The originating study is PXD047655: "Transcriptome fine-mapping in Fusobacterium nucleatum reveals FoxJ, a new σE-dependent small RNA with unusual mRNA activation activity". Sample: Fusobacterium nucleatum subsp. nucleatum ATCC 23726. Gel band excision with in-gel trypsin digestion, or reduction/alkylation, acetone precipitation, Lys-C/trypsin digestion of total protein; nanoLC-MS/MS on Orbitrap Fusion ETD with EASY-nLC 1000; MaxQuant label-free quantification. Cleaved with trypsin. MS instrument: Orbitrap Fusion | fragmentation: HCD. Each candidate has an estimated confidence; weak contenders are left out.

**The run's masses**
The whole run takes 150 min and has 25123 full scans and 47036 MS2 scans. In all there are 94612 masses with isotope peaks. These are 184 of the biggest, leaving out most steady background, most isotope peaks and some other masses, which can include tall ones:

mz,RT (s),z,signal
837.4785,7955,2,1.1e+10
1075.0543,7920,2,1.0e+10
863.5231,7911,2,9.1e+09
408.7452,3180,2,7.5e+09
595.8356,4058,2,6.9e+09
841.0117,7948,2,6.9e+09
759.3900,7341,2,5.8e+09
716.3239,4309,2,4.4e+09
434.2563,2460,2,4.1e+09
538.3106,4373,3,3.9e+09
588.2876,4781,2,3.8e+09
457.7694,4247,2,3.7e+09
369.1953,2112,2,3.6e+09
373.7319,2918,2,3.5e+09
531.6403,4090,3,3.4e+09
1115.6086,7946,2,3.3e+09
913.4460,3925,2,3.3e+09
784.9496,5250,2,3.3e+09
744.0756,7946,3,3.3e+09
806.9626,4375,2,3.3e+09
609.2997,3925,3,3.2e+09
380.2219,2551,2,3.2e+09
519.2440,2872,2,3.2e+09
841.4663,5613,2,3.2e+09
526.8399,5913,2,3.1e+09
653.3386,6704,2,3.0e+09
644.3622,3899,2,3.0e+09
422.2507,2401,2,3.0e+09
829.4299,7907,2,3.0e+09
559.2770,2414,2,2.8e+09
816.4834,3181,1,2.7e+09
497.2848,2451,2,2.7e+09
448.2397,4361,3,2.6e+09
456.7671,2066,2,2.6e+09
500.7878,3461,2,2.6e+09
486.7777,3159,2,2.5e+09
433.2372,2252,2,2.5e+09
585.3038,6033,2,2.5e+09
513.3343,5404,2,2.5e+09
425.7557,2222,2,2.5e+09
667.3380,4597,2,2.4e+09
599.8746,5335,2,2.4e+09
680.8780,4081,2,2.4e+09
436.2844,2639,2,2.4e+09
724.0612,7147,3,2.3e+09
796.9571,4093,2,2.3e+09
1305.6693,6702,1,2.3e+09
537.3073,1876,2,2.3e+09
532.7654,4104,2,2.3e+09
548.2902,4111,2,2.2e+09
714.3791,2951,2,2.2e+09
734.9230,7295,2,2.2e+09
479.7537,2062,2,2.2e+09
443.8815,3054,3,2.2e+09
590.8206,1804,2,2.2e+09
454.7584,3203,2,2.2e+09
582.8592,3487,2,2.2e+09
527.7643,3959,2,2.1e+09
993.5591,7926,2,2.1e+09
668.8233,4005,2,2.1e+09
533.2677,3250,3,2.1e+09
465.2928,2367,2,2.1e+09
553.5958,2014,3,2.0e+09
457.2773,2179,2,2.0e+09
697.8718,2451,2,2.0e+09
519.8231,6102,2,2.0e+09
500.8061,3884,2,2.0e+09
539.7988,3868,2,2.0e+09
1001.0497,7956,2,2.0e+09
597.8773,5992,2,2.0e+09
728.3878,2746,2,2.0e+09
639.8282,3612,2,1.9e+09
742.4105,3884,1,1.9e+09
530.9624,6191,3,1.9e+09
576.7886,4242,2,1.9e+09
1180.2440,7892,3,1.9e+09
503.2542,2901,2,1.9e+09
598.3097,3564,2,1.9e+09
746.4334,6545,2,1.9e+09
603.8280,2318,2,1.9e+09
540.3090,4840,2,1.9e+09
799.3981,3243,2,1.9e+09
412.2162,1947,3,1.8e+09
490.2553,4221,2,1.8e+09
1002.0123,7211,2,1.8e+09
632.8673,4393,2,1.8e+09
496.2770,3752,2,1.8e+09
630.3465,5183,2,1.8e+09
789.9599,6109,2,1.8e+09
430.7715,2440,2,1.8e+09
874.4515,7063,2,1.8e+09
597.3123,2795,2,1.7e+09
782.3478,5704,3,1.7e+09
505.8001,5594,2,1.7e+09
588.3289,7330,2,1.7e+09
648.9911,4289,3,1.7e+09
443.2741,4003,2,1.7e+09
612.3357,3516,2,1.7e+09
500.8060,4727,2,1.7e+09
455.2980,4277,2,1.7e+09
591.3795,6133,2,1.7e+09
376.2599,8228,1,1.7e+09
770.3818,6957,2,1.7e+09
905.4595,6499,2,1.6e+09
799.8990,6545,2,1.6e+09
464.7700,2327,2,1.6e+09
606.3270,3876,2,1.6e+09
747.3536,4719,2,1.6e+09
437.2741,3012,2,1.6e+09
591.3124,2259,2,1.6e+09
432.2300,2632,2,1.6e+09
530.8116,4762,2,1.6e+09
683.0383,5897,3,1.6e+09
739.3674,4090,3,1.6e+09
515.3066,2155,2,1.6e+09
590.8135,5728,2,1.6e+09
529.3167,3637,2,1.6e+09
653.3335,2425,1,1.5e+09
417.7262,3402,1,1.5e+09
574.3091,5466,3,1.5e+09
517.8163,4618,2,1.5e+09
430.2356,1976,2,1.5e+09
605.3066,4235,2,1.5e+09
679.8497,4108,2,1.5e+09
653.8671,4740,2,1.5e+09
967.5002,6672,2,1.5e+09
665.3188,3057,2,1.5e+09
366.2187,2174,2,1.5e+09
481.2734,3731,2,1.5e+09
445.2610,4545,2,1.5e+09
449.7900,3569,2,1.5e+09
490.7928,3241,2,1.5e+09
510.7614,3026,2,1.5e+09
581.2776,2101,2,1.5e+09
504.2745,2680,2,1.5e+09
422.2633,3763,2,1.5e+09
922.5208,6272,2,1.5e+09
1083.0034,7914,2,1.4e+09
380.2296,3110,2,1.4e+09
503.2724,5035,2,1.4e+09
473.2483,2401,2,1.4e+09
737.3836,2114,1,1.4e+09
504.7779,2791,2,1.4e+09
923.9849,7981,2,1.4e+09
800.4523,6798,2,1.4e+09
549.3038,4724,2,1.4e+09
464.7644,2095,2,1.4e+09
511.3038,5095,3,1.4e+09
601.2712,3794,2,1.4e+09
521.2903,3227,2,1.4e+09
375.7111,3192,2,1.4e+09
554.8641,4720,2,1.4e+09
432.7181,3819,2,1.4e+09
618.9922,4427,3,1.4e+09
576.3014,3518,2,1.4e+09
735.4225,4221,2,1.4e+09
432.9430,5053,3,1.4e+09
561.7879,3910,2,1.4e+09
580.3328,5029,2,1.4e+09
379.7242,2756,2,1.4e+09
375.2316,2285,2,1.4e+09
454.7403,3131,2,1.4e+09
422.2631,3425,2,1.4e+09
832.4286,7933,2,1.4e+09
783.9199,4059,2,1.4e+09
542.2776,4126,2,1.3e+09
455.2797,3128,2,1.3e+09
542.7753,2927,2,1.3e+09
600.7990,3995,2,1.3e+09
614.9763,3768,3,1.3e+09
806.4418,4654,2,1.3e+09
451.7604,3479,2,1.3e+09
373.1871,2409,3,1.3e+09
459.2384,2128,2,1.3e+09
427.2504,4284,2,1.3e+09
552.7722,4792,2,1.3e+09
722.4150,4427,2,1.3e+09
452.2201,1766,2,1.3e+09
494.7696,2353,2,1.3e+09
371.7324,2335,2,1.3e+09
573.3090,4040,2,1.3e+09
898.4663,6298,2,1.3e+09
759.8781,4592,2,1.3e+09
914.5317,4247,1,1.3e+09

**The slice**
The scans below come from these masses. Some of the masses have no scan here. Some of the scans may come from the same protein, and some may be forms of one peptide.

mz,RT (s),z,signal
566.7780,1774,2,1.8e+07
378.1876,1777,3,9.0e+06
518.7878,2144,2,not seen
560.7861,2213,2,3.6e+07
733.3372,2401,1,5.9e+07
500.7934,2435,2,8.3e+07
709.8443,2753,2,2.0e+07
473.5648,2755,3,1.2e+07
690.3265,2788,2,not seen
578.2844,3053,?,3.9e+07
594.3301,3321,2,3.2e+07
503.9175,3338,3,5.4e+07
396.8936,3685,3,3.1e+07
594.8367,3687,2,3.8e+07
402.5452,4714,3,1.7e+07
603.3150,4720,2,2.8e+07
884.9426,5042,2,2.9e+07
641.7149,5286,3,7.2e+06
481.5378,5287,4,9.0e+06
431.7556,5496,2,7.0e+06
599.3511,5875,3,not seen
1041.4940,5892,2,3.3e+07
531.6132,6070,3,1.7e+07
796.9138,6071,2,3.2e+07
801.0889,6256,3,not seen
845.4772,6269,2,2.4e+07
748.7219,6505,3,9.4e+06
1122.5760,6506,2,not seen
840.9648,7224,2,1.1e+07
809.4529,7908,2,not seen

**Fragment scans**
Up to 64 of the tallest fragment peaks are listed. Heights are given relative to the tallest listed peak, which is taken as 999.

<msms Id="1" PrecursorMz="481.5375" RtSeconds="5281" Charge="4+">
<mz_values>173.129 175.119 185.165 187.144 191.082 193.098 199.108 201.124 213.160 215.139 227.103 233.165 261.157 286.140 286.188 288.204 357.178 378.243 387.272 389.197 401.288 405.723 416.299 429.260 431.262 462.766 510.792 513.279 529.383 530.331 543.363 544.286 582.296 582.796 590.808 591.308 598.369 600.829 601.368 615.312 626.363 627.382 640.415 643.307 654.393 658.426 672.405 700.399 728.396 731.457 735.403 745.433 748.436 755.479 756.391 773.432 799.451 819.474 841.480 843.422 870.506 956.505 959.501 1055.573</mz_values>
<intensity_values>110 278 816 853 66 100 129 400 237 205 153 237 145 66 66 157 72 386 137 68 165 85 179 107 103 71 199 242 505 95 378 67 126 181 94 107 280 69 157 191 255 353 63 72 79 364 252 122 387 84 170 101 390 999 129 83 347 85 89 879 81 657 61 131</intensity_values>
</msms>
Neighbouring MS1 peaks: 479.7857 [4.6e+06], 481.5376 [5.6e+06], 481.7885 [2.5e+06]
Peptide: IVISLREEIDPELIRK (prob. 90%)
From: ATP--cob(I)alamin adenosyltransferase (HMPREF0397_1337, D5RDQ2)
Peaks accounted for: a2 at 185.165; b2 at 213.160; y2-NH3 at 286.188; y6^2 at 378.243; y3 at 416.299; y4 at 529.383; y5-H2O at 640.415; y5 at 658.426; y6 at 755.479; y13^2 at 799.451; y7 at 870.506

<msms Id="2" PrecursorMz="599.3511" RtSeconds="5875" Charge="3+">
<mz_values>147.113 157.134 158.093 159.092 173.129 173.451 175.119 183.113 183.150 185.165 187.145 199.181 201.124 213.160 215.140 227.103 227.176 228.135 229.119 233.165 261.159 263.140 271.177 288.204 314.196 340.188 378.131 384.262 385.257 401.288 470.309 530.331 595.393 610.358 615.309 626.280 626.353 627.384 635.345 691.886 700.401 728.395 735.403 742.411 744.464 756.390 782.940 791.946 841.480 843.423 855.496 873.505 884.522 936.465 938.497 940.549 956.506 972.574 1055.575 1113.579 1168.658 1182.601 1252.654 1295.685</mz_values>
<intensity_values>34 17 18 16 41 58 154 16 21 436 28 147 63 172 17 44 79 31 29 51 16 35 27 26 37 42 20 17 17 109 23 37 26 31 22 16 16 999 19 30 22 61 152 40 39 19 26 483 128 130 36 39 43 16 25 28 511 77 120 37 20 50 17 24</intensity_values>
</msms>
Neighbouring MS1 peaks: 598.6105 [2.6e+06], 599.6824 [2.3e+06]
Peptide: IVISLREEIDPELIR via the M+1 peak (prob. 99%)
From: ATP--cob(I)alamin adenosyltransferase (HMPREF0397_1337, D5RDQ2)
Peaks accounted for: y1-NH3 at 158.093; int IS-CO at 173.129; y1 at 175.119; int IS-H2O at 183.113; a2 at 185.165; int LI-CO at 199.181; int IS at 201.124; b2 at 213.160; int PE at 227.103; int LI at 227.176; int ID at 229.119; y2-NH3 at 271.177; y2 at 288.204; y5^2 at 314.196; int PEL at 340.188; y3-NH3 at 384.262; y3 at 401.288; int ISLR at 470.309; y4 at 530.331; y5-NH3 at 610.358; y5 at 627.384; y10^2 at 635.345; y11^2 at 691.886; y12^2 at 735.403; y6 at 742.411; y13-H2O^2 at 782.940; y13^2 at 791.946; y14^2 at 841.480; y7 at 855.496; b8 at 940.549; y9 at 1113.579; b10 at 1168.658; y10-NH3 at 1252.654

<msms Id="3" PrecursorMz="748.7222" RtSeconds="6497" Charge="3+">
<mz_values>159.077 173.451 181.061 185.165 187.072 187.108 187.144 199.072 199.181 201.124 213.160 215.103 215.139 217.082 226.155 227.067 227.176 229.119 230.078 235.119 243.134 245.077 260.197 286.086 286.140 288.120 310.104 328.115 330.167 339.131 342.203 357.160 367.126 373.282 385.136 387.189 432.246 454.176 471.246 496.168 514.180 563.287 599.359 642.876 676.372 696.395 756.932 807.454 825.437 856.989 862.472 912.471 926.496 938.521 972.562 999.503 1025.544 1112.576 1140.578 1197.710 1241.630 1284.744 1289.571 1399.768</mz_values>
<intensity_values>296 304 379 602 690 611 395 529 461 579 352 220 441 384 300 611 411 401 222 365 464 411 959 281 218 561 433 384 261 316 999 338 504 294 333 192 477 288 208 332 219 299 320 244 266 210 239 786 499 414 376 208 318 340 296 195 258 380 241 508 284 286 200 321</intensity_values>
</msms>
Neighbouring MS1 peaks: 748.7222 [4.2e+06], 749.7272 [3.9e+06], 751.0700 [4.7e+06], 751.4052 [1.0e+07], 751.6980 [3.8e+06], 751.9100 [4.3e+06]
Peptide: EDTGEVTLDSPKEDLLEILK (prob. 99%)
From: ATP--cob(I)alamin adenosyltransferase (HMPREF0397_1337, D5RDQ2)
Peaks accounted for: y3^2 at 187.144; a2 at 217.082; b2-H2O at 227.067; b2 at 245.077; y2 at 260.197; int GEV at 286.140; int TGE at 288.120; b3-H2O at 328.115; int EVT at 330.167; int DLL at 342.203; y3 at 373.282; b4-H2O at 385.136; int TGEV at 387.189; int EDLL at 471.246; b5-H2O at 514.180; y10^2 at 599.359; y11^2 at 642.876; int PKEDLL at 696.395; y13^2 at 756.932; y14^2 at 807.454; y15^2 at 856.989; y8 at 972.562; y10 at 1197.710; y11 at 1284.744; y12 at 1399.768

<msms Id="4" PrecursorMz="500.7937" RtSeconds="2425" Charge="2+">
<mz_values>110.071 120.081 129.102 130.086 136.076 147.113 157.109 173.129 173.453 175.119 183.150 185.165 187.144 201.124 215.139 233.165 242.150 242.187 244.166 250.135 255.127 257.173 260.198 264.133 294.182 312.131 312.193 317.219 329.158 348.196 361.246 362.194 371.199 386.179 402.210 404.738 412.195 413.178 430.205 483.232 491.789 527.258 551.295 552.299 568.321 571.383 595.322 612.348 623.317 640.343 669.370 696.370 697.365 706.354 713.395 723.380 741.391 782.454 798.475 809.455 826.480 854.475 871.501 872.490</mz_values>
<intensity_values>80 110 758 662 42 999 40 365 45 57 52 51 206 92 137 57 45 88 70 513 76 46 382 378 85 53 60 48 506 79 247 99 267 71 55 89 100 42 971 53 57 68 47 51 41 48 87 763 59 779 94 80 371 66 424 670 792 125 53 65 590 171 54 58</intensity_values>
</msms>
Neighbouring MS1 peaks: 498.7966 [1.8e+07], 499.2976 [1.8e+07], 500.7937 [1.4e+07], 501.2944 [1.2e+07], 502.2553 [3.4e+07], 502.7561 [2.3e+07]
Peptide: RGDTPITLK (prob. 99%)
From: ATP--cob(I)alamin adenosyltransferase (HMPREF0397_1337, D5RDQ2)
Peaks accounted for: y1-H2O at 129.102; y1-NH3 at 130.086; y1 at 147.113; int IT-CO at 187.144; int IT at 215.139; y2-H2O at 242.187; b5-H2O^2 at 255.127; y2 at 260.198; b5^2 at 264.133; int TPI-H2O at 294.182; b3-NH3 at 312.131; int TPI at 312.193; b3 at 329.158; y3 at 361.246; b7-H2O^2 at 362.194; b7^2 at 371.199; a4 at 402.210; b4-H2O at 412.195; b4-NH3 at 413.178; b4 at 430.205; prec-H2O^2 at 491.789; b5 at 527.258; y5 at 571.383; a6 at 612.348; b6-NH3 at 623.317; b6 at 640.343; a7 at 713.395; b7-H2O at 723.380; b7 at 741.391; a8 at 826.480; b8 at 854.475

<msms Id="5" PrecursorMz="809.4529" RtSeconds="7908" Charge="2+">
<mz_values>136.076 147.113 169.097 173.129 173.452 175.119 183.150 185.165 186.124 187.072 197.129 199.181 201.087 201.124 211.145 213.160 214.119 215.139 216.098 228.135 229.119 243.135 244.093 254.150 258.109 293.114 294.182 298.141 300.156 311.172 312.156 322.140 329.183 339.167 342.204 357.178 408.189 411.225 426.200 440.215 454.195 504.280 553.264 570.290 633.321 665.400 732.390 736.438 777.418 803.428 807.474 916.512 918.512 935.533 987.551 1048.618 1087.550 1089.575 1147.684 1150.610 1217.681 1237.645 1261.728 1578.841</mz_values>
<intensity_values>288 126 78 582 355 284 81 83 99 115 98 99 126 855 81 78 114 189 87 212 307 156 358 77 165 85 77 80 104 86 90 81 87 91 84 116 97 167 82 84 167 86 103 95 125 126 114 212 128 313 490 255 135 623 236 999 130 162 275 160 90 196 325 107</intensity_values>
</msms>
Peptide: GGELNVLQAAYTLLR (prob. 99%)
From: Ribosome biogenesis GTPase A (ylqF, D5RD51)
Peaks accounted for: immonium Y at 136.076; y1 at 175.119; a3 at 216.098; b3 at 244.093; int GEL at 300.156; a4 at 329.183; b4-H2O at 339.167; b4 at 357.178; b5-NH3 at 454.195; b6-NH3 at 553.264; b6 at 570.290; y5 at 665.400; y6 at 736.438; y7 at 807.474; y8-NH3 at 918.512; y8 at 935.533; y9 at 1048.618; y10 at 1147.684; y11 at 1261.728

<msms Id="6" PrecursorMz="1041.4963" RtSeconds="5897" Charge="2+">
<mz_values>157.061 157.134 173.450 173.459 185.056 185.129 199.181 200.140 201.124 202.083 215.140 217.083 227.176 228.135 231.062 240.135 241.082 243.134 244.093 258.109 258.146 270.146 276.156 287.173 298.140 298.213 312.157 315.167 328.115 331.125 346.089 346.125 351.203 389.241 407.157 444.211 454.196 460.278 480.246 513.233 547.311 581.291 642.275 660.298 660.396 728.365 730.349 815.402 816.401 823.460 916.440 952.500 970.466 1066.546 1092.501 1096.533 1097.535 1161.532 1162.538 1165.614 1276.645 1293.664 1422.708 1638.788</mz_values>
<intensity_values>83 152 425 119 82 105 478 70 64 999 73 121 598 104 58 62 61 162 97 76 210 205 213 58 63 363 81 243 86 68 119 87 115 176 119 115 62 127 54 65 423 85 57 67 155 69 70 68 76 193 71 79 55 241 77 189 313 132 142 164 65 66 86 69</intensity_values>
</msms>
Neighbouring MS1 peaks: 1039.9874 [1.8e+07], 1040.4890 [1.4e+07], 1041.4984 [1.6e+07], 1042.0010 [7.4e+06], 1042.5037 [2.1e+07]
Peptide: SNIESEEQVNEYISAIEK (prob. 99%)
From: ATP--cob(I)alamin adenosyltransferase (HMPREF0397_1337, D5RDQ2)
Peaks accounted for: int AI-CO at 157.134; b2-NH3 at 185.056; int AI at 185.129; int NI-CO at 200.140; int IS at 201.124; b2 at 202.083; int IE-CO at 215.140; int ES at 217.083; int NI at 228.135; int IE at 243.134; int NE at 244.093; int EQ at 258.109; y2-H2O at 258.146; y2 at 276.156; a3 at 287.173; b3-NH3 at 298.140; b3 at 315.167; int ESE-H2O at 328.115; int ESE at 346.125; y3 at 389.241; int NEY at 407.157; b4 at 444.211; y4 at 460.278; b5-H2O at 513.233; y5 at 547.311; b6-H2O at 642.275; y6 at 660.396; y7 at 823.460; y8 at 952.500; y9 at 1066.546; y10 at 1165.614; y11-NH3 at 1276.645; y11 at 1293.664; y12 at 1422.708; y14 at 1638.788
Probable co-eluting peptide: LIAIDDDYPM[+15.9949]TSFTEGFK (2+), giving b2 at 227.176; b3 at 298.213; y3 at 351.203; y4 at 480.246; y5 at 581.291; y6 at 728.365; y8 at 916.440

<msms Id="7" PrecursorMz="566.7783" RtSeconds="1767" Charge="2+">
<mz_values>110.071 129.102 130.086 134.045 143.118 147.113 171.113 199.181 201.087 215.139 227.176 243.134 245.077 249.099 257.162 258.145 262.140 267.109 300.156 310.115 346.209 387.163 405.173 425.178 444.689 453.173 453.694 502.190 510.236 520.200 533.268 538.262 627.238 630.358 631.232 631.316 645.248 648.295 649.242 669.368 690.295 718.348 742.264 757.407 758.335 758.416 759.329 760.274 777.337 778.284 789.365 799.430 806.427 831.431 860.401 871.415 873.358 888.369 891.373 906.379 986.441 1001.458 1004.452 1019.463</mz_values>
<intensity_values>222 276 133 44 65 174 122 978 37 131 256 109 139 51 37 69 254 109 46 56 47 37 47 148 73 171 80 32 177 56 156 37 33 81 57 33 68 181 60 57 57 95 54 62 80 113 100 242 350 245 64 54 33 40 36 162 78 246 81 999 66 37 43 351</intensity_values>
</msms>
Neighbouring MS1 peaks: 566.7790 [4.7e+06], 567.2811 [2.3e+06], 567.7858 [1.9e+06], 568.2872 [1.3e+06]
Peptide: LLEEDRDDK (prob. 99%)
From: Ribosome biogenesis GTPase A (ylqF, D5RD51)
Peaks accounted for: y1-H2O at 129.102; y1-NH3 at 130.086; y1 at 147.113; a2 at 199.181; int LE-CO at 215.139; b2 at 227.176; int LE at 243.134; int ED at 245.077; y2 at 262.140; int DRD at 387.163; y7-H2O^2 at 444.689; y7^2 at 453.694; int DRDD at 502.190; y8^2 at 510.236; y4 at 533.268; y5 at 648.295; y6-H2O at 759.329; y6 at 777.337; b7 at 871.415; y7-H2O at 888.369; y7 at 906.379; b8 at 986.441; y8-H2O at 1001.458; y8 at 1019.463
Probable co-eluting peptide: VAELSGGNQQK (2+), giving b2 at 171.113; b3 at 300.156; y6 at 631.316; y7 at 718.348; y8 at 831.431

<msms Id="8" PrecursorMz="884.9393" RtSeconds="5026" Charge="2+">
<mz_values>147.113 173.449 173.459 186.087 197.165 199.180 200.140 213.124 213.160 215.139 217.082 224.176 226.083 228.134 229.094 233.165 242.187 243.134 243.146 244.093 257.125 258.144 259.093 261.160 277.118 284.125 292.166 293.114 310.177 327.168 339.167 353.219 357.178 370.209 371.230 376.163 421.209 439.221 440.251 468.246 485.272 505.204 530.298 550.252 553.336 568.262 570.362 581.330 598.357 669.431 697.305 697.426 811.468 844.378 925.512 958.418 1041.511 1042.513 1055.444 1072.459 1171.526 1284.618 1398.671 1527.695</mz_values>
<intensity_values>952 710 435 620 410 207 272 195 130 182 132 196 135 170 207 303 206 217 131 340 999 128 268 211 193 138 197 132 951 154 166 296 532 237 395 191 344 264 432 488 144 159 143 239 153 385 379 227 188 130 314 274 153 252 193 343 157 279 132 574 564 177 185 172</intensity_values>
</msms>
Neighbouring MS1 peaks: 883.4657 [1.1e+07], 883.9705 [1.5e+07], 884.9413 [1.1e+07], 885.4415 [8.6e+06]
Peptide: KLENIVNNFEEEYK (prob. 99%)
From: ATP--cob(I)alamin adenosyltransferase (HMPREF0397_1337, D5RDQ2)
Peaks accounted for: y1 at 147.113; int NI-CO at 200.140; int IV at 213.160; int LE-CO at 215.139; b2-H2O at 224.176; int EN-H2O at 226.083; int NI at 228.134; int NN at 229.094; b2 at 242.187; int LE at 243.134; int EN at 244.093; int EE at 259.093; int FE at 277.118; y2-H2O at 292.166; int EY at 293.114; y2 at 310.177; int LEN-H2O at 339.167; b3-H2O at 353.219; int LEN at 357.178; b3 at 371.230; int NNF at 376.163; y3-H2O at 421.209; y3 at 439.221; b4-NH3 at 468.246; b4 at 485.272; int NNFE at 505.204; y4-H2O at 550.252; y4 at 568.262; a5 at 570.362; b5-NH3 at 581.330; b5 at 598.357; a6 at 669.431; y5 at 697.305; b6 at 697.426; b7 at 811.468; y6 at 844.378; b8 at 925.512; y7 at 958.418; y8 at 1072.459; y9 at 1171.526; y10 at 1284.618; y12 at 1527.695

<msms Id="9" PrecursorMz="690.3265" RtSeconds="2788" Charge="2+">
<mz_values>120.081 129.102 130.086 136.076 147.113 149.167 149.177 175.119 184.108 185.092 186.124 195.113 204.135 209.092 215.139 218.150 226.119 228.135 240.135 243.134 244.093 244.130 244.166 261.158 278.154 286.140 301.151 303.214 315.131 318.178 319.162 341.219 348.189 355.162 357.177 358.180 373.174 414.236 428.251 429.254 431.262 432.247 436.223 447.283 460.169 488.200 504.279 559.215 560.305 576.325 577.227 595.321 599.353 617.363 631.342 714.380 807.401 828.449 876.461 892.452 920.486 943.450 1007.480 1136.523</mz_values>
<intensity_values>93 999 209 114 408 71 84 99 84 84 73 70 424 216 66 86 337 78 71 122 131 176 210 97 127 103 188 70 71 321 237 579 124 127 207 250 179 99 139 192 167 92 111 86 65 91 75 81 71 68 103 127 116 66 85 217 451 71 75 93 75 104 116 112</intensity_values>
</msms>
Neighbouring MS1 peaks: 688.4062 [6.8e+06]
Peptide: DKEDFNAEINGK (prob. 99%)
From: ATP--cob(I)alamin adenosyltransferase (HMPREF0397_1337, D5RDQ2)
Peaks accounted for: immonium F at 120.081; y1-H2O at 129.102; y1-NH3 at 130.086; y1 at 147.113; y2-H2O at 186.124; y2 at 204.135; b2-H2O at 226.119; b2 at 244.130; y3-NH3 at 301.151; int NAE at 315.131; y3 at 318.178; b3-H2O at 355.162; int EIN at 357.177; b3 at 373.174; y4-NH3 at 414.236; y4 at 431.262; b4 at 488.200; y5 at 560.305; y6 at 631.342; y8 at 892.452; y9 at 1007.480; y10 at 1136.523

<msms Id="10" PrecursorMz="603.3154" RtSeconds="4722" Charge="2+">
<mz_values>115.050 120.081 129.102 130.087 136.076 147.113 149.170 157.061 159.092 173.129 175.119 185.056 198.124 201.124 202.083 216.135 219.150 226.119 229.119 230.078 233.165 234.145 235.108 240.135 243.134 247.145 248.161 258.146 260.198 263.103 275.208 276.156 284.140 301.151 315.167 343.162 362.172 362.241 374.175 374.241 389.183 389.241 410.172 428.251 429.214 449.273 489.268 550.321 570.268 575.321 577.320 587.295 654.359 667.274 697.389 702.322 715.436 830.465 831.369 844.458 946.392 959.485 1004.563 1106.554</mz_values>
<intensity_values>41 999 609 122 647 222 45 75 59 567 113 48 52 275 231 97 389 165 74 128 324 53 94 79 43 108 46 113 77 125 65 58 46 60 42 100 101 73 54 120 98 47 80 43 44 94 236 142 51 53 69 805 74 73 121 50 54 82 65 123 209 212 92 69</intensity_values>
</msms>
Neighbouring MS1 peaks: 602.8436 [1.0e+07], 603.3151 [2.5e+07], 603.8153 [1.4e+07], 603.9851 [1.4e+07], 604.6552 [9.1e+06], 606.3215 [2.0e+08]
Peptide: VFDFFTSSKK (prob. 99%)
From: ATP--cob(I)alamin adenosyltransferase (HMPREF0397_1337, D5RDQ2)
Peaks accounted for: immonium F at 120.081; y1-H2O at 129.102; y1-NH3 at 130.087; y1 at 147.113; a2 at 219.150; b2 at 247.145; y2 at 275.208; b3 at 362.172; y3 at 362.241; int FDF at 410.172; y4 at 449.273; y5 at 550.321; y6 at 697.389; y7 at 844.458; y8 at 959.485; y9 at 1106.554

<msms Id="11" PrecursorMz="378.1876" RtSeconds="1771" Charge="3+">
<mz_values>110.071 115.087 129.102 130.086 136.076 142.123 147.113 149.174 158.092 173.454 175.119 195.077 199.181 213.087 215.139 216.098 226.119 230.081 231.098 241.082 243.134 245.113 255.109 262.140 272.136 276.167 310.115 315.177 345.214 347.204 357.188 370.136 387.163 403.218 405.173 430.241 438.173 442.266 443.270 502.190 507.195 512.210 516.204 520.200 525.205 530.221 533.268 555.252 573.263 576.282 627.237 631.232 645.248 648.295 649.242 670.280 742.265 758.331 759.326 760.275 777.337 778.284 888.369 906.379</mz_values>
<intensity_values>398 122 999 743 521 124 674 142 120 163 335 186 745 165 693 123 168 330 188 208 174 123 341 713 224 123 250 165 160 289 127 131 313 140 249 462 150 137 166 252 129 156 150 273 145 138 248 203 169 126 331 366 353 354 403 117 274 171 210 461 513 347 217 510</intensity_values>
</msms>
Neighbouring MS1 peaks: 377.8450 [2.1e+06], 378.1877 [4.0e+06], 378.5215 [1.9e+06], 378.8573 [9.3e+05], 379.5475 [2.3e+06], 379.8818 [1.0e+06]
The same neutral mass as scan 7, in a different charge state and at about the same time. Shared peaks include scan 7's y1, y2, y4, y5, y6 and y7.
Peptide: LLEEDRDDK (prob. 99%)
From: Ribosome biogenesis GTPase A (ylqF, D5RD51)
Peaks accounted for: y1-H2O at 129.102; y1-NH3 at 130.086; y1 at 147.113; a2 at 199.181; y2-NH3 at 245.113; y2 at 262.140; int DRD at 387.163; int DRDD at 502.190; int EDRD at 516.204; int EEDR at 530.221; y4 at 533.268; y5 at 648.295; y6-H2O at 759.326; y6 at 777.337; y7-H2O at 888.369; y7 at 906.379

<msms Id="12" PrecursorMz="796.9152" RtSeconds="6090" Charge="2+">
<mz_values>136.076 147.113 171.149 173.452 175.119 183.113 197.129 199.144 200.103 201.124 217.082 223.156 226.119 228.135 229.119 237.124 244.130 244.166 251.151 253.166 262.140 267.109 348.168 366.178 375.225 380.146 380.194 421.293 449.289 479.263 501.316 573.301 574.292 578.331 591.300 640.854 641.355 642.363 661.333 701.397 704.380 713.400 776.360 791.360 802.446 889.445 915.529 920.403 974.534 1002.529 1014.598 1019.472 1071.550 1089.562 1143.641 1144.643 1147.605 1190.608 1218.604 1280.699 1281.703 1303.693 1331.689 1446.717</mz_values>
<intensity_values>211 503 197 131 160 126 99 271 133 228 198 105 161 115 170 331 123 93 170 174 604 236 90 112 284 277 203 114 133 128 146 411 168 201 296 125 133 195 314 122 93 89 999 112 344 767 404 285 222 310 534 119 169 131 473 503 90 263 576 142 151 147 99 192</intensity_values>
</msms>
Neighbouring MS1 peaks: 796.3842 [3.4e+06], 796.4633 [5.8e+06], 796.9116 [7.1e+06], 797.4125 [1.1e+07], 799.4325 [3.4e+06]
Peptide: IREFDDLISELDK (prob. 99%)
From: ATP--cob(I)alamin adenosyltransferase (HMPREF0397_1337, D5RDQ2)
Peaks accounted for: y1 at 147.113; y2-H2O at 244.130; b2-NH3 at 253.166; y2 at 262.140; y3 at 375.225; y5 at 591.300; b5 at 661.333; y6 at 704.380; b6 at 776.360; b7 at 889.445; a8 at 974.534; b8 at 1002.529; b9-H2O at 1071.550; b9 at 1089.562; a10 at 1190.608; b10 at 1218.604; a11 at 1303.693; b11 at 1331.689; b12 at 1446.717
Probable co-eluting peptide: VVLHEVLTAELAAAR (2+), giving y1 at 175.119; b2 at 199.144; b4 at 449.289; y5 at 501.316; b5 at 578.331; y7 at 701.397; y8 at 802.446; y9 at 915.529; y10 at 1014.598; y11 at 1143.641; y12 at 1280.699

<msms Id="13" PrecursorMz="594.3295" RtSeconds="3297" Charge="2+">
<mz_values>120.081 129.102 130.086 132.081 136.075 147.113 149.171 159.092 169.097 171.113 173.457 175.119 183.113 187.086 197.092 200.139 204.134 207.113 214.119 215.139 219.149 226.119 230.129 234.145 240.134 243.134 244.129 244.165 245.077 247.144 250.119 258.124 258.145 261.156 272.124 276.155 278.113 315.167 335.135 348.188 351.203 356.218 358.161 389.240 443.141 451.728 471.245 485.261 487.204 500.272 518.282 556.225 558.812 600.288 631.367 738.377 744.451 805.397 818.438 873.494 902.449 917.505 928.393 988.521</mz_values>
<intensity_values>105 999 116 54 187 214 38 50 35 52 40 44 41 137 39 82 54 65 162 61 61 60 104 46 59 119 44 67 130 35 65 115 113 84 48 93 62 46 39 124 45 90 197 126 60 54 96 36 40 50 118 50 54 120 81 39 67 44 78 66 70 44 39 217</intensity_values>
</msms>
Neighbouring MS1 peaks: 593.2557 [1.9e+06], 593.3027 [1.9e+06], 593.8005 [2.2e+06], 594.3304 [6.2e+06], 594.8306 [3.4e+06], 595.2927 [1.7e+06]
Peptide: AKDELIEIEK (prob. 99%)
From: ATP--cob(I)alamin adenosyltransferase (HMPREF0397_1337, D5RDQ2)
Peaks accounted for: y1-H2O at 129.102; y1-NH3 at 130.086; y1 at 147.113; b2-NH3 at 183.113; b2 at 200.139; y2-H2O at 258.145; y2 at 276.155; b3 at 315.167; int ELI at 356.218; int DEL at 358.161; y3 at 389.240; int DELI at 471.245; int ELIE at 485.261; y4-H2O at 500.272; y4 at 518.282; y9^2 at 558.812; y5 at 631.367; y6 at 744.451; y7 at 873.494; y8 at 988.521

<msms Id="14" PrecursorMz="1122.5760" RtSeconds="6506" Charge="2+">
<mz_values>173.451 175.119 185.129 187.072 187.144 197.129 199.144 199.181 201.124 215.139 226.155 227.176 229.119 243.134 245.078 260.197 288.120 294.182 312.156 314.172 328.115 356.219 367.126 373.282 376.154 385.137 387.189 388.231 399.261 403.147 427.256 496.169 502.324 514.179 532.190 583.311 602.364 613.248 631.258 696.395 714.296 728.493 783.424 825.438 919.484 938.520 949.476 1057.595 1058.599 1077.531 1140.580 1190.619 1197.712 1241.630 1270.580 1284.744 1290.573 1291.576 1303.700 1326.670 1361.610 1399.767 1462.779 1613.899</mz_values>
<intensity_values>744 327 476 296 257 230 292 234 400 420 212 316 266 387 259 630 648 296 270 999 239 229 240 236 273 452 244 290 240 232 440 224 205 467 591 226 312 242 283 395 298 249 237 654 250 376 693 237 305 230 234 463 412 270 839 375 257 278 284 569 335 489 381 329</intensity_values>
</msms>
Same neutral mass as scan 3, at another charge and at about the same time. The peaks in common include scan 3's b2, y2, y3, y10, y11 and y12.
Peptide: EDTGEVTLDSPKEDLLEILK (prob. 99%)
From: ATP--cob(I)alamin adenosyltransferase (HMPREF0397_1337, D5RDQ2)
Peaks accounted for: b2 at 245.078; y2 at 260.197; int TGE at 288.120; b3-H2O at 328.115; int LLE at 356.219; y3 at 373.282; b4-H2O at 385.137; int TGEV at 387.189; b4 at 403.147; y4 at 502.324; b5-H2O at 514.179; b5 at 532.190; int PKEDL at 583.311; b6-H2O at 613.248; b6 at 631.258; int PKEDLL at 696.395; b7-H2O at 714.296; y6 at 728.493; y10 at 1197.712; y11 at 1284.744; y12 at 1399.767; y14 at 1613.899

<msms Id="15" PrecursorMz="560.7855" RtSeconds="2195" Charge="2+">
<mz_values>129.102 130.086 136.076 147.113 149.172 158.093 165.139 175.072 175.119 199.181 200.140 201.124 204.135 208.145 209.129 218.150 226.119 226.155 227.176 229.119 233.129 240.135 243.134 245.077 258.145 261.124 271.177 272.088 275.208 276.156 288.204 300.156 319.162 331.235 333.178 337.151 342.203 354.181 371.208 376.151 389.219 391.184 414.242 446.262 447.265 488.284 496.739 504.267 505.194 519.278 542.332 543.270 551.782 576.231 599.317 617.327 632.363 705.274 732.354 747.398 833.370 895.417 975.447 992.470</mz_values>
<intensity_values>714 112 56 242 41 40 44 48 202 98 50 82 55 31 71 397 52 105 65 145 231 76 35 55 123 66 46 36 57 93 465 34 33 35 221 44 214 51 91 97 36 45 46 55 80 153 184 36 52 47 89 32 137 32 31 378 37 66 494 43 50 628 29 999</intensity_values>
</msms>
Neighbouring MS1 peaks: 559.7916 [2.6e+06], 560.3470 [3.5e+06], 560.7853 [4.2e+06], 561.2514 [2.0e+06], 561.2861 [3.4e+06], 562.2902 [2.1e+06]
Peptide: KPYDEAEIR (prob. 99%)
From: ATP--cob(I)alamin adenosyltransferase (HMPREF0397_1337, D5RDQ2)
Peaks accounted for: immonium Y at 136.076; y1-NH3 at 158.093; y1 at 175.119; b2-H2O at 208.145; b2-NH3 at 209.129; b2 at 226.155; int PY-CO at 233.129; int EI at 243.134; int DE at 245.077; int PY at 261.124; y2-NH3 at 271.177; y2 at 288.204; b3-H2O at 371.208; int PYD at 376.151; b3 at 389.219; y4 at 488.284; y8^2 at 496.739; int PYDE at 505.194; prec-H2O^2 at 551.782; int PYDEA at 576.231; y5-H2O at 599.317; y5 at 617.327; int PYDEAE at 705.274; y6 at 732.354; b7 at 833.370; y7 at 895.417; y8-NH3 at 975.447; y8 at 992.470

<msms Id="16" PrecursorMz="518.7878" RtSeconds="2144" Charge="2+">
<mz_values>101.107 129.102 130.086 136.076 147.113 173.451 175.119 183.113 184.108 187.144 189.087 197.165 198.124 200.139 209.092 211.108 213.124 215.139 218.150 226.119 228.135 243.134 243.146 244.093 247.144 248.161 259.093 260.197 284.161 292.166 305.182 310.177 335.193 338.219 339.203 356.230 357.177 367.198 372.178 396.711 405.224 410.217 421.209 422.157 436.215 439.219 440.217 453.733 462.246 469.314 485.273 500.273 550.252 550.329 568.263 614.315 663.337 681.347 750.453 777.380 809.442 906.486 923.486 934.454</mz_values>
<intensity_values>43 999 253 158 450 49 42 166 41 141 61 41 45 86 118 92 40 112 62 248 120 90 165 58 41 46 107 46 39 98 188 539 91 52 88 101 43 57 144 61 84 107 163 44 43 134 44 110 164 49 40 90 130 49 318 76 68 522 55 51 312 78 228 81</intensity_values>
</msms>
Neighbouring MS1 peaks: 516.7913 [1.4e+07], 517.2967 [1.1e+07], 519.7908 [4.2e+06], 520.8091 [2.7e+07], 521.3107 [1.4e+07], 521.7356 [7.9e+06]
Peptide: INKIEEYK (prob. 99%)
From: ATP--cob(I)alamin adenosyltransferase (HMPREF0397_1337, D5RDQ2)
Peaks accounted for: immonium K at 101.107; y1-H2O at 129.102; y1-NH3 at 130.086; immonium Y at 136.076; y1 at 147.113; a2 at 200.139; b2-NH3 at 211.108; int IE-CO at 215.139; b2 at 228.135; int IE at 243.134; int NK at 243.146; int EE at 259.093; y2-H2O at 292.166; y2 at 310.177; b3-H2O at 338.219; b3-NH3 at 339.203; b3 at 356.230; int IEE at 372.178; y6-NH3^2 at 396.711; y6^2 at 405.224; y3-H2O at 421.209; int EEY at 422.157; y3 at 439.219; y7-NH3^2 at 453.733; y7^2 at 462.246; b4 at 469.314; int NKIE at 485.273; int KIEE at 500.273; y4-H2O at 550.252; y4 at 568.263; y5-H2O at 663.337; y5 at 681.347; y6 at 809.442; y7 at 923.486

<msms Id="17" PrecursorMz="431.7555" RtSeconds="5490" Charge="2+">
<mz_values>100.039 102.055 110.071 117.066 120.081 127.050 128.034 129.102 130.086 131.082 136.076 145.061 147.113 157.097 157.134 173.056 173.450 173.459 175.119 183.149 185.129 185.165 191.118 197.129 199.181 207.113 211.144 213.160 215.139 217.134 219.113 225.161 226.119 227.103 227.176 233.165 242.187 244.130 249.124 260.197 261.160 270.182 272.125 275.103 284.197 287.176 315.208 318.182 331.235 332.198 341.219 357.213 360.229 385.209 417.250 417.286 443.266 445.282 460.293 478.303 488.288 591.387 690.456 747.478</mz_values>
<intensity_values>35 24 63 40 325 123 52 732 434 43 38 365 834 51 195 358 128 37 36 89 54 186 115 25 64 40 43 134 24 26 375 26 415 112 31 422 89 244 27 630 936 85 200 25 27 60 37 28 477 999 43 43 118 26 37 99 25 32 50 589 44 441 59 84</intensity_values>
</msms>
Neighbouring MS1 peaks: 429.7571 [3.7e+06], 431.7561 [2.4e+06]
Peptide: N[+0.9840]GVLFAIK (prob. 99%)
From: ATP--cob(I)alamin adenosyltransferase (HMPREF0397_1337, D5RDQ2)
Peaks accounted for: immonium F at 120.081; y1-H2O at 129.102; y1-NH3 at 130.086; a2 at 145.061; y1 at 147.113; int GV at 157.097; int AI-CO at 157.134; b2 at 173.056; int AI at 185.129; int VL-CO at 185.165; int FA-CO at 191.118; int VL at 213.160; int FA at 219.113; int LF-CO at 233.165; y2-H2O at 242.187; a3 at 244.130; y2 at 260.197; int LF at 261.160; int GVL at 270.182; b3 at 272.125; y3 at 331.235; int LFA at 332.198; a4 at 357.213; int VLF at 360.229; b4 at 385.209; int GVLF at 417.250; int LFAI at 445.282; y4-H2O at 460.293; y4 at 478.303; y5 at 591.387; y6 at 690.456; y7 at 747.478

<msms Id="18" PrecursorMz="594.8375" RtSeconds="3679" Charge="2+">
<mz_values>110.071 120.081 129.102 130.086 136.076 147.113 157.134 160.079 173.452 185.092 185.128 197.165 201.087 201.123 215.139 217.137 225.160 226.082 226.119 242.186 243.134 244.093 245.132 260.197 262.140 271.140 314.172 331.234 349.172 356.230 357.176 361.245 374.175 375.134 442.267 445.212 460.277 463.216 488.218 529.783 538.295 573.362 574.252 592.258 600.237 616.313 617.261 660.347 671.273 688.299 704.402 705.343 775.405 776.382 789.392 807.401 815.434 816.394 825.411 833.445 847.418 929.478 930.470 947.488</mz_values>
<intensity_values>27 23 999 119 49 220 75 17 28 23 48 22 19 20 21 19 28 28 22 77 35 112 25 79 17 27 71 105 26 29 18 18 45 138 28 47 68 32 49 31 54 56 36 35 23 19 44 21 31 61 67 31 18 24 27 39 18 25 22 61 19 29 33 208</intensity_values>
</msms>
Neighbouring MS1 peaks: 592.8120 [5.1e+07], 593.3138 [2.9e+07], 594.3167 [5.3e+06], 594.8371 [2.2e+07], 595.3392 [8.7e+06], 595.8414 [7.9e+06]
Peptide: LKNEMLEAIK (prob. 99%)
From: ATP--cob(I)alamin adenosyltransferase (HMPREF0397_1337, D5RDQ2)
Peaks accounted for: y1-H2O at 129.102; y1-NH3 at 130.086; y1 at 147.113; b2-NH3 at 225.160; b2 at 242.186; y2 at 260.197; int LEA at 314.172; y3 at 331.234; b3 at 356.230; int EML at 374.175; int NEM at 375.134; y4-H2O at 442.267; int MLEA at 445.212; y4 at 460.277; int NEML at 488.218; y9-NH3^2 at 529.783; y9^2 at 538.295; y5 at 573.362; b5 at 616.313; y6 at 704.402; y7-H2O at 815.434; y7 at 833.445; b8 at 929.478; y8-NH3 at 930.470; y8 at 947.488

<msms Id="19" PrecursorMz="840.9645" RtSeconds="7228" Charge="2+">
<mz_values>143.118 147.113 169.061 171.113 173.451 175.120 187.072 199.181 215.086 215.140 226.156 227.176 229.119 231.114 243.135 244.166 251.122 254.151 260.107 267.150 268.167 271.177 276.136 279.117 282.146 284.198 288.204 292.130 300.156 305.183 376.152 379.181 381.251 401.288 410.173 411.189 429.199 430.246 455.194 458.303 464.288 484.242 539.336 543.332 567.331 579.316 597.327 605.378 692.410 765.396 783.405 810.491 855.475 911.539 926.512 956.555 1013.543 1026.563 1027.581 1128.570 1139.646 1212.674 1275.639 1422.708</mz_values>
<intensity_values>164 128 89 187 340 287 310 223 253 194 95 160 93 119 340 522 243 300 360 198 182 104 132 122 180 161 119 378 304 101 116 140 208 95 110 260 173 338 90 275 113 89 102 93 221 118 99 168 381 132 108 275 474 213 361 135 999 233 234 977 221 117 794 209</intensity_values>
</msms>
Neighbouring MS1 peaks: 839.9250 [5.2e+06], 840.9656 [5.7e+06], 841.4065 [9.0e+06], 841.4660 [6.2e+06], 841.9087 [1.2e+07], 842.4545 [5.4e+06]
Peptide: EGIELLDTPGILWPK (prob. 99%)
From: Ribosome biogenesis GTPase A (ylqF, D5RD51)
Peaks accounted for: y1 at 147.113; b2-H2O at 169.061; b2 at 187.072; y2-H2O at 226.156; y2 at 244.166; int PGI at 268.167; b3-H2O at 282.146; int GIL at 284.198; b3 at 300.156; int PGIL at 381.251; b4-H2O at 411.189; b4 at 429.199; y3 at 430.246; y4 at 543.332; int PGILW at 567.331; y7 at 810.491; y8 at 911.539; y9 at 1026.563; y10 at 1139.646
Probable co-eluting peptide: GAMFFDSAYSFGIIR (2+), giving y1 at 175.120; b3 at 260.107; y2 at 288.204; y3 at 401.288; y5 at 605.378; y6 at 692.410; y7 at 855.475; y8 at 926.512; y9 at 1013.543; y10 at 1128.570; y11 at 1275.639; y12 at 1422.708

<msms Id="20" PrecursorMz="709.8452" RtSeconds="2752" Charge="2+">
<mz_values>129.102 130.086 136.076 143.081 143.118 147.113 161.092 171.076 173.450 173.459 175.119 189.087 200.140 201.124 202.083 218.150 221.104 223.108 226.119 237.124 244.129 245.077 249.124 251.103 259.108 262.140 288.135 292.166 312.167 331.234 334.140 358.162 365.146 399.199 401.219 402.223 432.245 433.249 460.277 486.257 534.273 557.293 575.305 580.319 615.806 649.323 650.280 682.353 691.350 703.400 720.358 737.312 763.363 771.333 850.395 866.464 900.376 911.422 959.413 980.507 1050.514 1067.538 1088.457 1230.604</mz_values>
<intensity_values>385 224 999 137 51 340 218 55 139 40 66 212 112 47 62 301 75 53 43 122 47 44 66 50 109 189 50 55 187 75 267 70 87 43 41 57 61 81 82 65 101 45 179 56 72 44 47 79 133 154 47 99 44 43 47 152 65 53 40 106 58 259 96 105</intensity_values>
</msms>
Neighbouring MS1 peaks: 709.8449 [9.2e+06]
Peptide: STYSNYKDEIAK (prob. 99%)
From: ATP--cob(I)alamin adenosyltransferase (HMPREF0397_1337, D5RDQ2)
Peaks accounted for: y1-H2O at 129.102; y1-NH3 at 130.086; immonium Y at 136.076; y1 at 147.113; a2 at 161.092; b2-H2O at 171.076; b2 at 189.087; y2-H2O at 200.140; y2-NH3 at 201.124; int SN at 202.083; y2 at 218.150; int YS-CO at 223.108; int KD at 244.129; int DE at 245.077; int YS at 251.103; int YK at 292.166; y3 at 331.234; b3-H2O at 334.140; int DEI at 358.162; int YSN at 365.146; y4 at 460.277; int KDEI at 486.257; y9^2 at 534.273; y5-H2O at 557.293; y5 at 575.305; y10^2 at 615.806; y6 at 703.400; y7 at 866.464; b8 at 959.413; y8 at 980.507; y9-NH3 at 1050.514; y9 at 1067.538; b9 at 1088.457; y10 at 1230.604

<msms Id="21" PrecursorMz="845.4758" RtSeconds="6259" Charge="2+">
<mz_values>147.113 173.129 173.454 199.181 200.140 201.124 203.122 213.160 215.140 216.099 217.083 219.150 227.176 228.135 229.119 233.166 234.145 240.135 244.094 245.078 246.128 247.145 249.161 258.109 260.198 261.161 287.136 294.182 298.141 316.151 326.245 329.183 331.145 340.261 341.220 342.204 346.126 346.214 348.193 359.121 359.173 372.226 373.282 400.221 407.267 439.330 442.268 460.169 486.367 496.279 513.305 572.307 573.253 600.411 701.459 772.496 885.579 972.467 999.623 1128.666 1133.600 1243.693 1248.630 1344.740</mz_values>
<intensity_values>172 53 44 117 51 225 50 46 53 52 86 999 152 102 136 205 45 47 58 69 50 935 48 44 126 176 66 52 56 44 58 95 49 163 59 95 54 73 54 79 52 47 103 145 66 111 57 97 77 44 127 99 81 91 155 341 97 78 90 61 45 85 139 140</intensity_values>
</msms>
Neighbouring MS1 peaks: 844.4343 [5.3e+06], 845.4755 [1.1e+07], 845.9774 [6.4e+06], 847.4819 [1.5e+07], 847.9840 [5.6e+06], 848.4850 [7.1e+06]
Peptide: VFVTDENIATNLLIK (prob. 99%)
From: ATP--cob(I)alamin adenosyltransferase (HMPREF0397_1337, D5RDQ2)
Peaks accounted for: y1 at 147.113; int VT-CO at 173.129; int LL-CO at 199.181; int NI-CO at 200.140; int VT at 201.124; int TN at 216.099; int TD at 217.083; a2 at 219.150; int LL at 227.176; int NI at 228.135; int EN at 244.094; int DE at 245.078; b2 at 247.145; y2 at 260.198; int ATN at 287.136; int VTD-H2O at 298.141; int VTD at 316.151; int TNL at 329.183; int LLI at 340.261; int NLL at 341.220; int TDE at 346.126; b3 at 346.214; int FVT at 348.193; int DEN at 359.121; y3 at 373.282; int NIAT at 400.221; int TNLL at 442.268; int TDEN at 460.169; y4 at 486.367; y5 at 600.411; y6 at 701.459; y7 at 772.496; y8 at 885.579; b9-NH3 at 972.467; y9 at 999.623; y10 at 1128.666; y11 at 1243.693; y12 at 1344.740

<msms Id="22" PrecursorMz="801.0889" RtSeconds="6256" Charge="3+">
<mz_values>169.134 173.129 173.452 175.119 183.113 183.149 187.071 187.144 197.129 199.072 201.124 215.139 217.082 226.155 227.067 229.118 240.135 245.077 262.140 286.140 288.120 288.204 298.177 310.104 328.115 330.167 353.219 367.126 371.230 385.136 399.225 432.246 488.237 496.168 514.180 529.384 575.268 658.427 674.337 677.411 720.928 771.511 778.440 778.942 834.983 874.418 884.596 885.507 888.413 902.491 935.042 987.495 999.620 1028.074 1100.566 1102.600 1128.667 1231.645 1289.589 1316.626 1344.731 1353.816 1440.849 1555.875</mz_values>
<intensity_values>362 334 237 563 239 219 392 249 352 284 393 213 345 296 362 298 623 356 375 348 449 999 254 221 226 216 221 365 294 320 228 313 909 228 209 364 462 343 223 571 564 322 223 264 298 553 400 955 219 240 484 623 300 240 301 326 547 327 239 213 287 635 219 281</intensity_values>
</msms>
Peptide: EDTGEVTLDSPKEDLLEILKR via the M+1 peak (prob. 99%)
From: ATP--cob(I)alamin adenosyltransferase (HMPREF0397_1337, D5RDQ2)
Peaks accounted for: y1 at 175.119; a2 at 217.082; b2-H2O at 227.067; b2 at 245.077; int GEV at 286.140; int TGE at 288.120; b3-H2O at 328.115; int EVT at 330.167; b4-H2O at 385.136; b5-H2O at 514.180; y4 at 529.384; y5 at 658.427; y11^2 at 677.411; y12^2 at 720.928; y6 at 771.511; y13^2 at 778.440; y13^2 M+1 at 778.942; y14^2 at 834.983; y7 at 884.596; y15^2 at 885.507; y16^2 at 935.042; y8 at 999.620; y18^2 at 1028.074; y9 at 1128.667; y11 at 1353.816; y12 at 1440.849; y13 at 1555.875

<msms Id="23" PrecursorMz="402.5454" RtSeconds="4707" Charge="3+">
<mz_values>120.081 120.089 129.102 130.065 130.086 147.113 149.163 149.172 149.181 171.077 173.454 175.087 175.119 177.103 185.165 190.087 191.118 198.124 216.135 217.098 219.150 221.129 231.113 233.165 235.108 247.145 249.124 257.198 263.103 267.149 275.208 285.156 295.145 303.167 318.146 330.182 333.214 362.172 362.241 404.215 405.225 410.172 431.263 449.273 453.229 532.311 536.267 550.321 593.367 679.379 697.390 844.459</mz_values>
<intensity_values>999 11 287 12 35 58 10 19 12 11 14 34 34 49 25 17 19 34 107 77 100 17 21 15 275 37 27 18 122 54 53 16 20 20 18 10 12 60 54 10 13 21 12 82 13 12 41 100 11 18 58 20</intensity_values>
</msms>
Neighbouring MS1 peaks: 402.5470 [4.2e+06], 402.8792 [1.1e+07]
The same neutral mass as scan 10, at another charge and at about the same time. Recurring here: that scan's b3, y1, y2, y3, y4, y5, y6 and y7.
Peptide: VFDFFTSSKK (prob. 99%)
From: ATP--cob(I)alamin adenosyltransferase (HMPREF0397_1337, D5RDQ2)
Peaks accounted for: immonium F at 120.081; y1-H2O at 129.102; y1-NH3 at 130.086; y1 at 147.113; y4-H2O^2 at 216.135; a2 at 219.150; int FT-CO at 221.129; int FT-H2O at 231.113; int FD-CO at 235.108; b2 at 247.145; int FT at 249.124; y2-H2O at 257.198; int FD at 263.103; y5-NH3^2 at 267.149; y2 at 275.208; int SSK-H2O at 285.156; int FF at 295.145; int SSK at 303.167; b3 at 362.172; y3 at 362.241; int TSSK at 404.215; int FDF at 410.172; y4-H2O at 431.263; y4 at 449.273; y5-H2O at 532.311; y5 at 550.321; y6-H2O at 679.379; y6 at 697.390; y7 at 844.459

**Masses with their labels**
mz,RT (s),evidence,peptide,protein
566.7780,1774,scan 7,LLEEDRDDK,ylqF
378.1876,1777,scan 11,LLEEDRDDK,ylqF
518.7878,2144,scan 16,INKIEEYK,ATP--cob(I)alamin adenosyltransferase (D5RDQ2)
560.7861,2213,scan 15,KPYDEAEIR,ATP--cob(I)alamin adenosyltransferase (D5RDQ2)
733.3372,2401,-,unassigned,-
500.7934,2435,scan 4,RGDTPITLK,ATP--cob(I)alamin adenosyltransferase (D5RDQ2)
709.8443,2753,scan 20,STYSNYKDEIAK,ATP--cob(I)alamin adenosyltransferase (D5RDQ2)
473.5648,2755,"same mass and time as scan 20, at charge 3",STYSNYKDEIAK,ATP--cob(I)alamin adenosyltransferase (D5RDQ2)
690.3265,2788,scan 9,DKEDFNAEINGK,ATP--cob(I)alamin adenosyltransferase (D5RDQ2)
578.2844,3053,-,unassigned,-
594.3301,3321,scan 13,AKDELIEIEK,ATP--cob(I)alamin adenosyltransferase (D5RDQ2)
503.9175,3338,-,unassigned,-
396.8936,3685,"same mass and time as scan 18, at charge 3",LKNEMLEAIK,ATP--cob(I)alamin adenosyltransferase (D5RDQ2)
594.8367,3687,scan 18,LKNEMLEAIK,ATP--cob(I)alamin adenosyltransferase (D5RDQ2)
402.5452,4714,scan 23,VFDFFTSSKK,ATP--cob(I)alamin adenosyltransferase (D5RDQ2)
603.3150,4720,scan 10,VFDFFTSSKK,ATP--cob(I)alamin adenosyltransferase (D5RDQ2)
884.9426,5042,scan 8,KLENIVNNFEEEYK,ATP--cob(I)alamin adenosyltransferase (D5RDQ2)
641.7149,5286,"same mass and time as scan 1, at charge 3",IVISLREEIDPELIRK,ATP--cob(I)alamin adenosyltransferase (D5RDQ2)
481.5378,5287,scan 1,IVISLREEIDPELIRK,ATP--cob(I)alamin adenosyltransferase (D5RDQ2)
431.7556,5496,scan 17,N[+0.9840]GVLFAIK,ATP--cob(I)alamin adenosyltransferase (D5RDQ2)
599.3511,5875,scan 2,IVISLREEIDPELIR via the M+1 peak,ATP--cob(I)alamin adenosyltransferase (D5RDQ2)
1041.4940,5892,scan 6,SNIESEEQVNEYISAIEK,ATP--cob(I)alamin adenosyltransferase (D5RDQ2)
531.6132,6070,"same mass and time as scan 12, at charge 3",IREFDDLISELDK,ATP--cob(I)alamin adenosyltransferase (D5RDQ2)
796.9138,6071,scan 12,IREFDDLISELDK,ATP--cob(I)alamin adenosyltransferase (D5RDQ2)
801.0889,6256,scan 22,EDTGEVTLDSPKEDLLEILKR via the M+1 peak,ATP--cob(I)alamin adenosyltransferase (D5RDQ2)
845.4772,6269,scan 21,VFVTDENIATNLLIK,ATP--cob(I)alamin adenosyltransferase (D5RDQ2)
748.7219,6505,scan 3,EDTGEVTLDSPKEDLLEILK,ATP--cob(I)alamin adenosyltransferase (D5RDQ2)
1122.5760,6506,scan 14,EDTGEVTLDSPKEDLLEILK,ATP--cob(I)alamin adenosyltransferase (D5RDQ2)
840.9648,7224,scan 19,EGIELLDTPGILWPK,ylqF
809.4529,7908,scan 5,GGELNVLQAAYTLLR,ylqF

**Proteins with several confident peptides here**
- Scans 1, 2, 3, 4, 6, 8, 9, 10, 12, 13, 14, 15, 16, 17, 18, 20, 21, 22 and 23: 17 peptides of ATP--cob(I)alamin adenosyltransferase (HMPREF0397_1337, D5RDQ2). These scans cover residues 743-751, 763-770, 795-803, 841-855, 864-879, 892-912, 976-985, 995-1002, 1030-1052, 1109-1122, 1155-1166, 1182-1193, 1211-1228 and 1233-1242 of its 1250 residues.
- Scans 5, 7, 11 and 19: 3 peptides of Ribosome biogenesis GTPase A (ylqF, D5RD51). These scans cover residues 170-184, 233-241 and 260-274 of its 289 residues.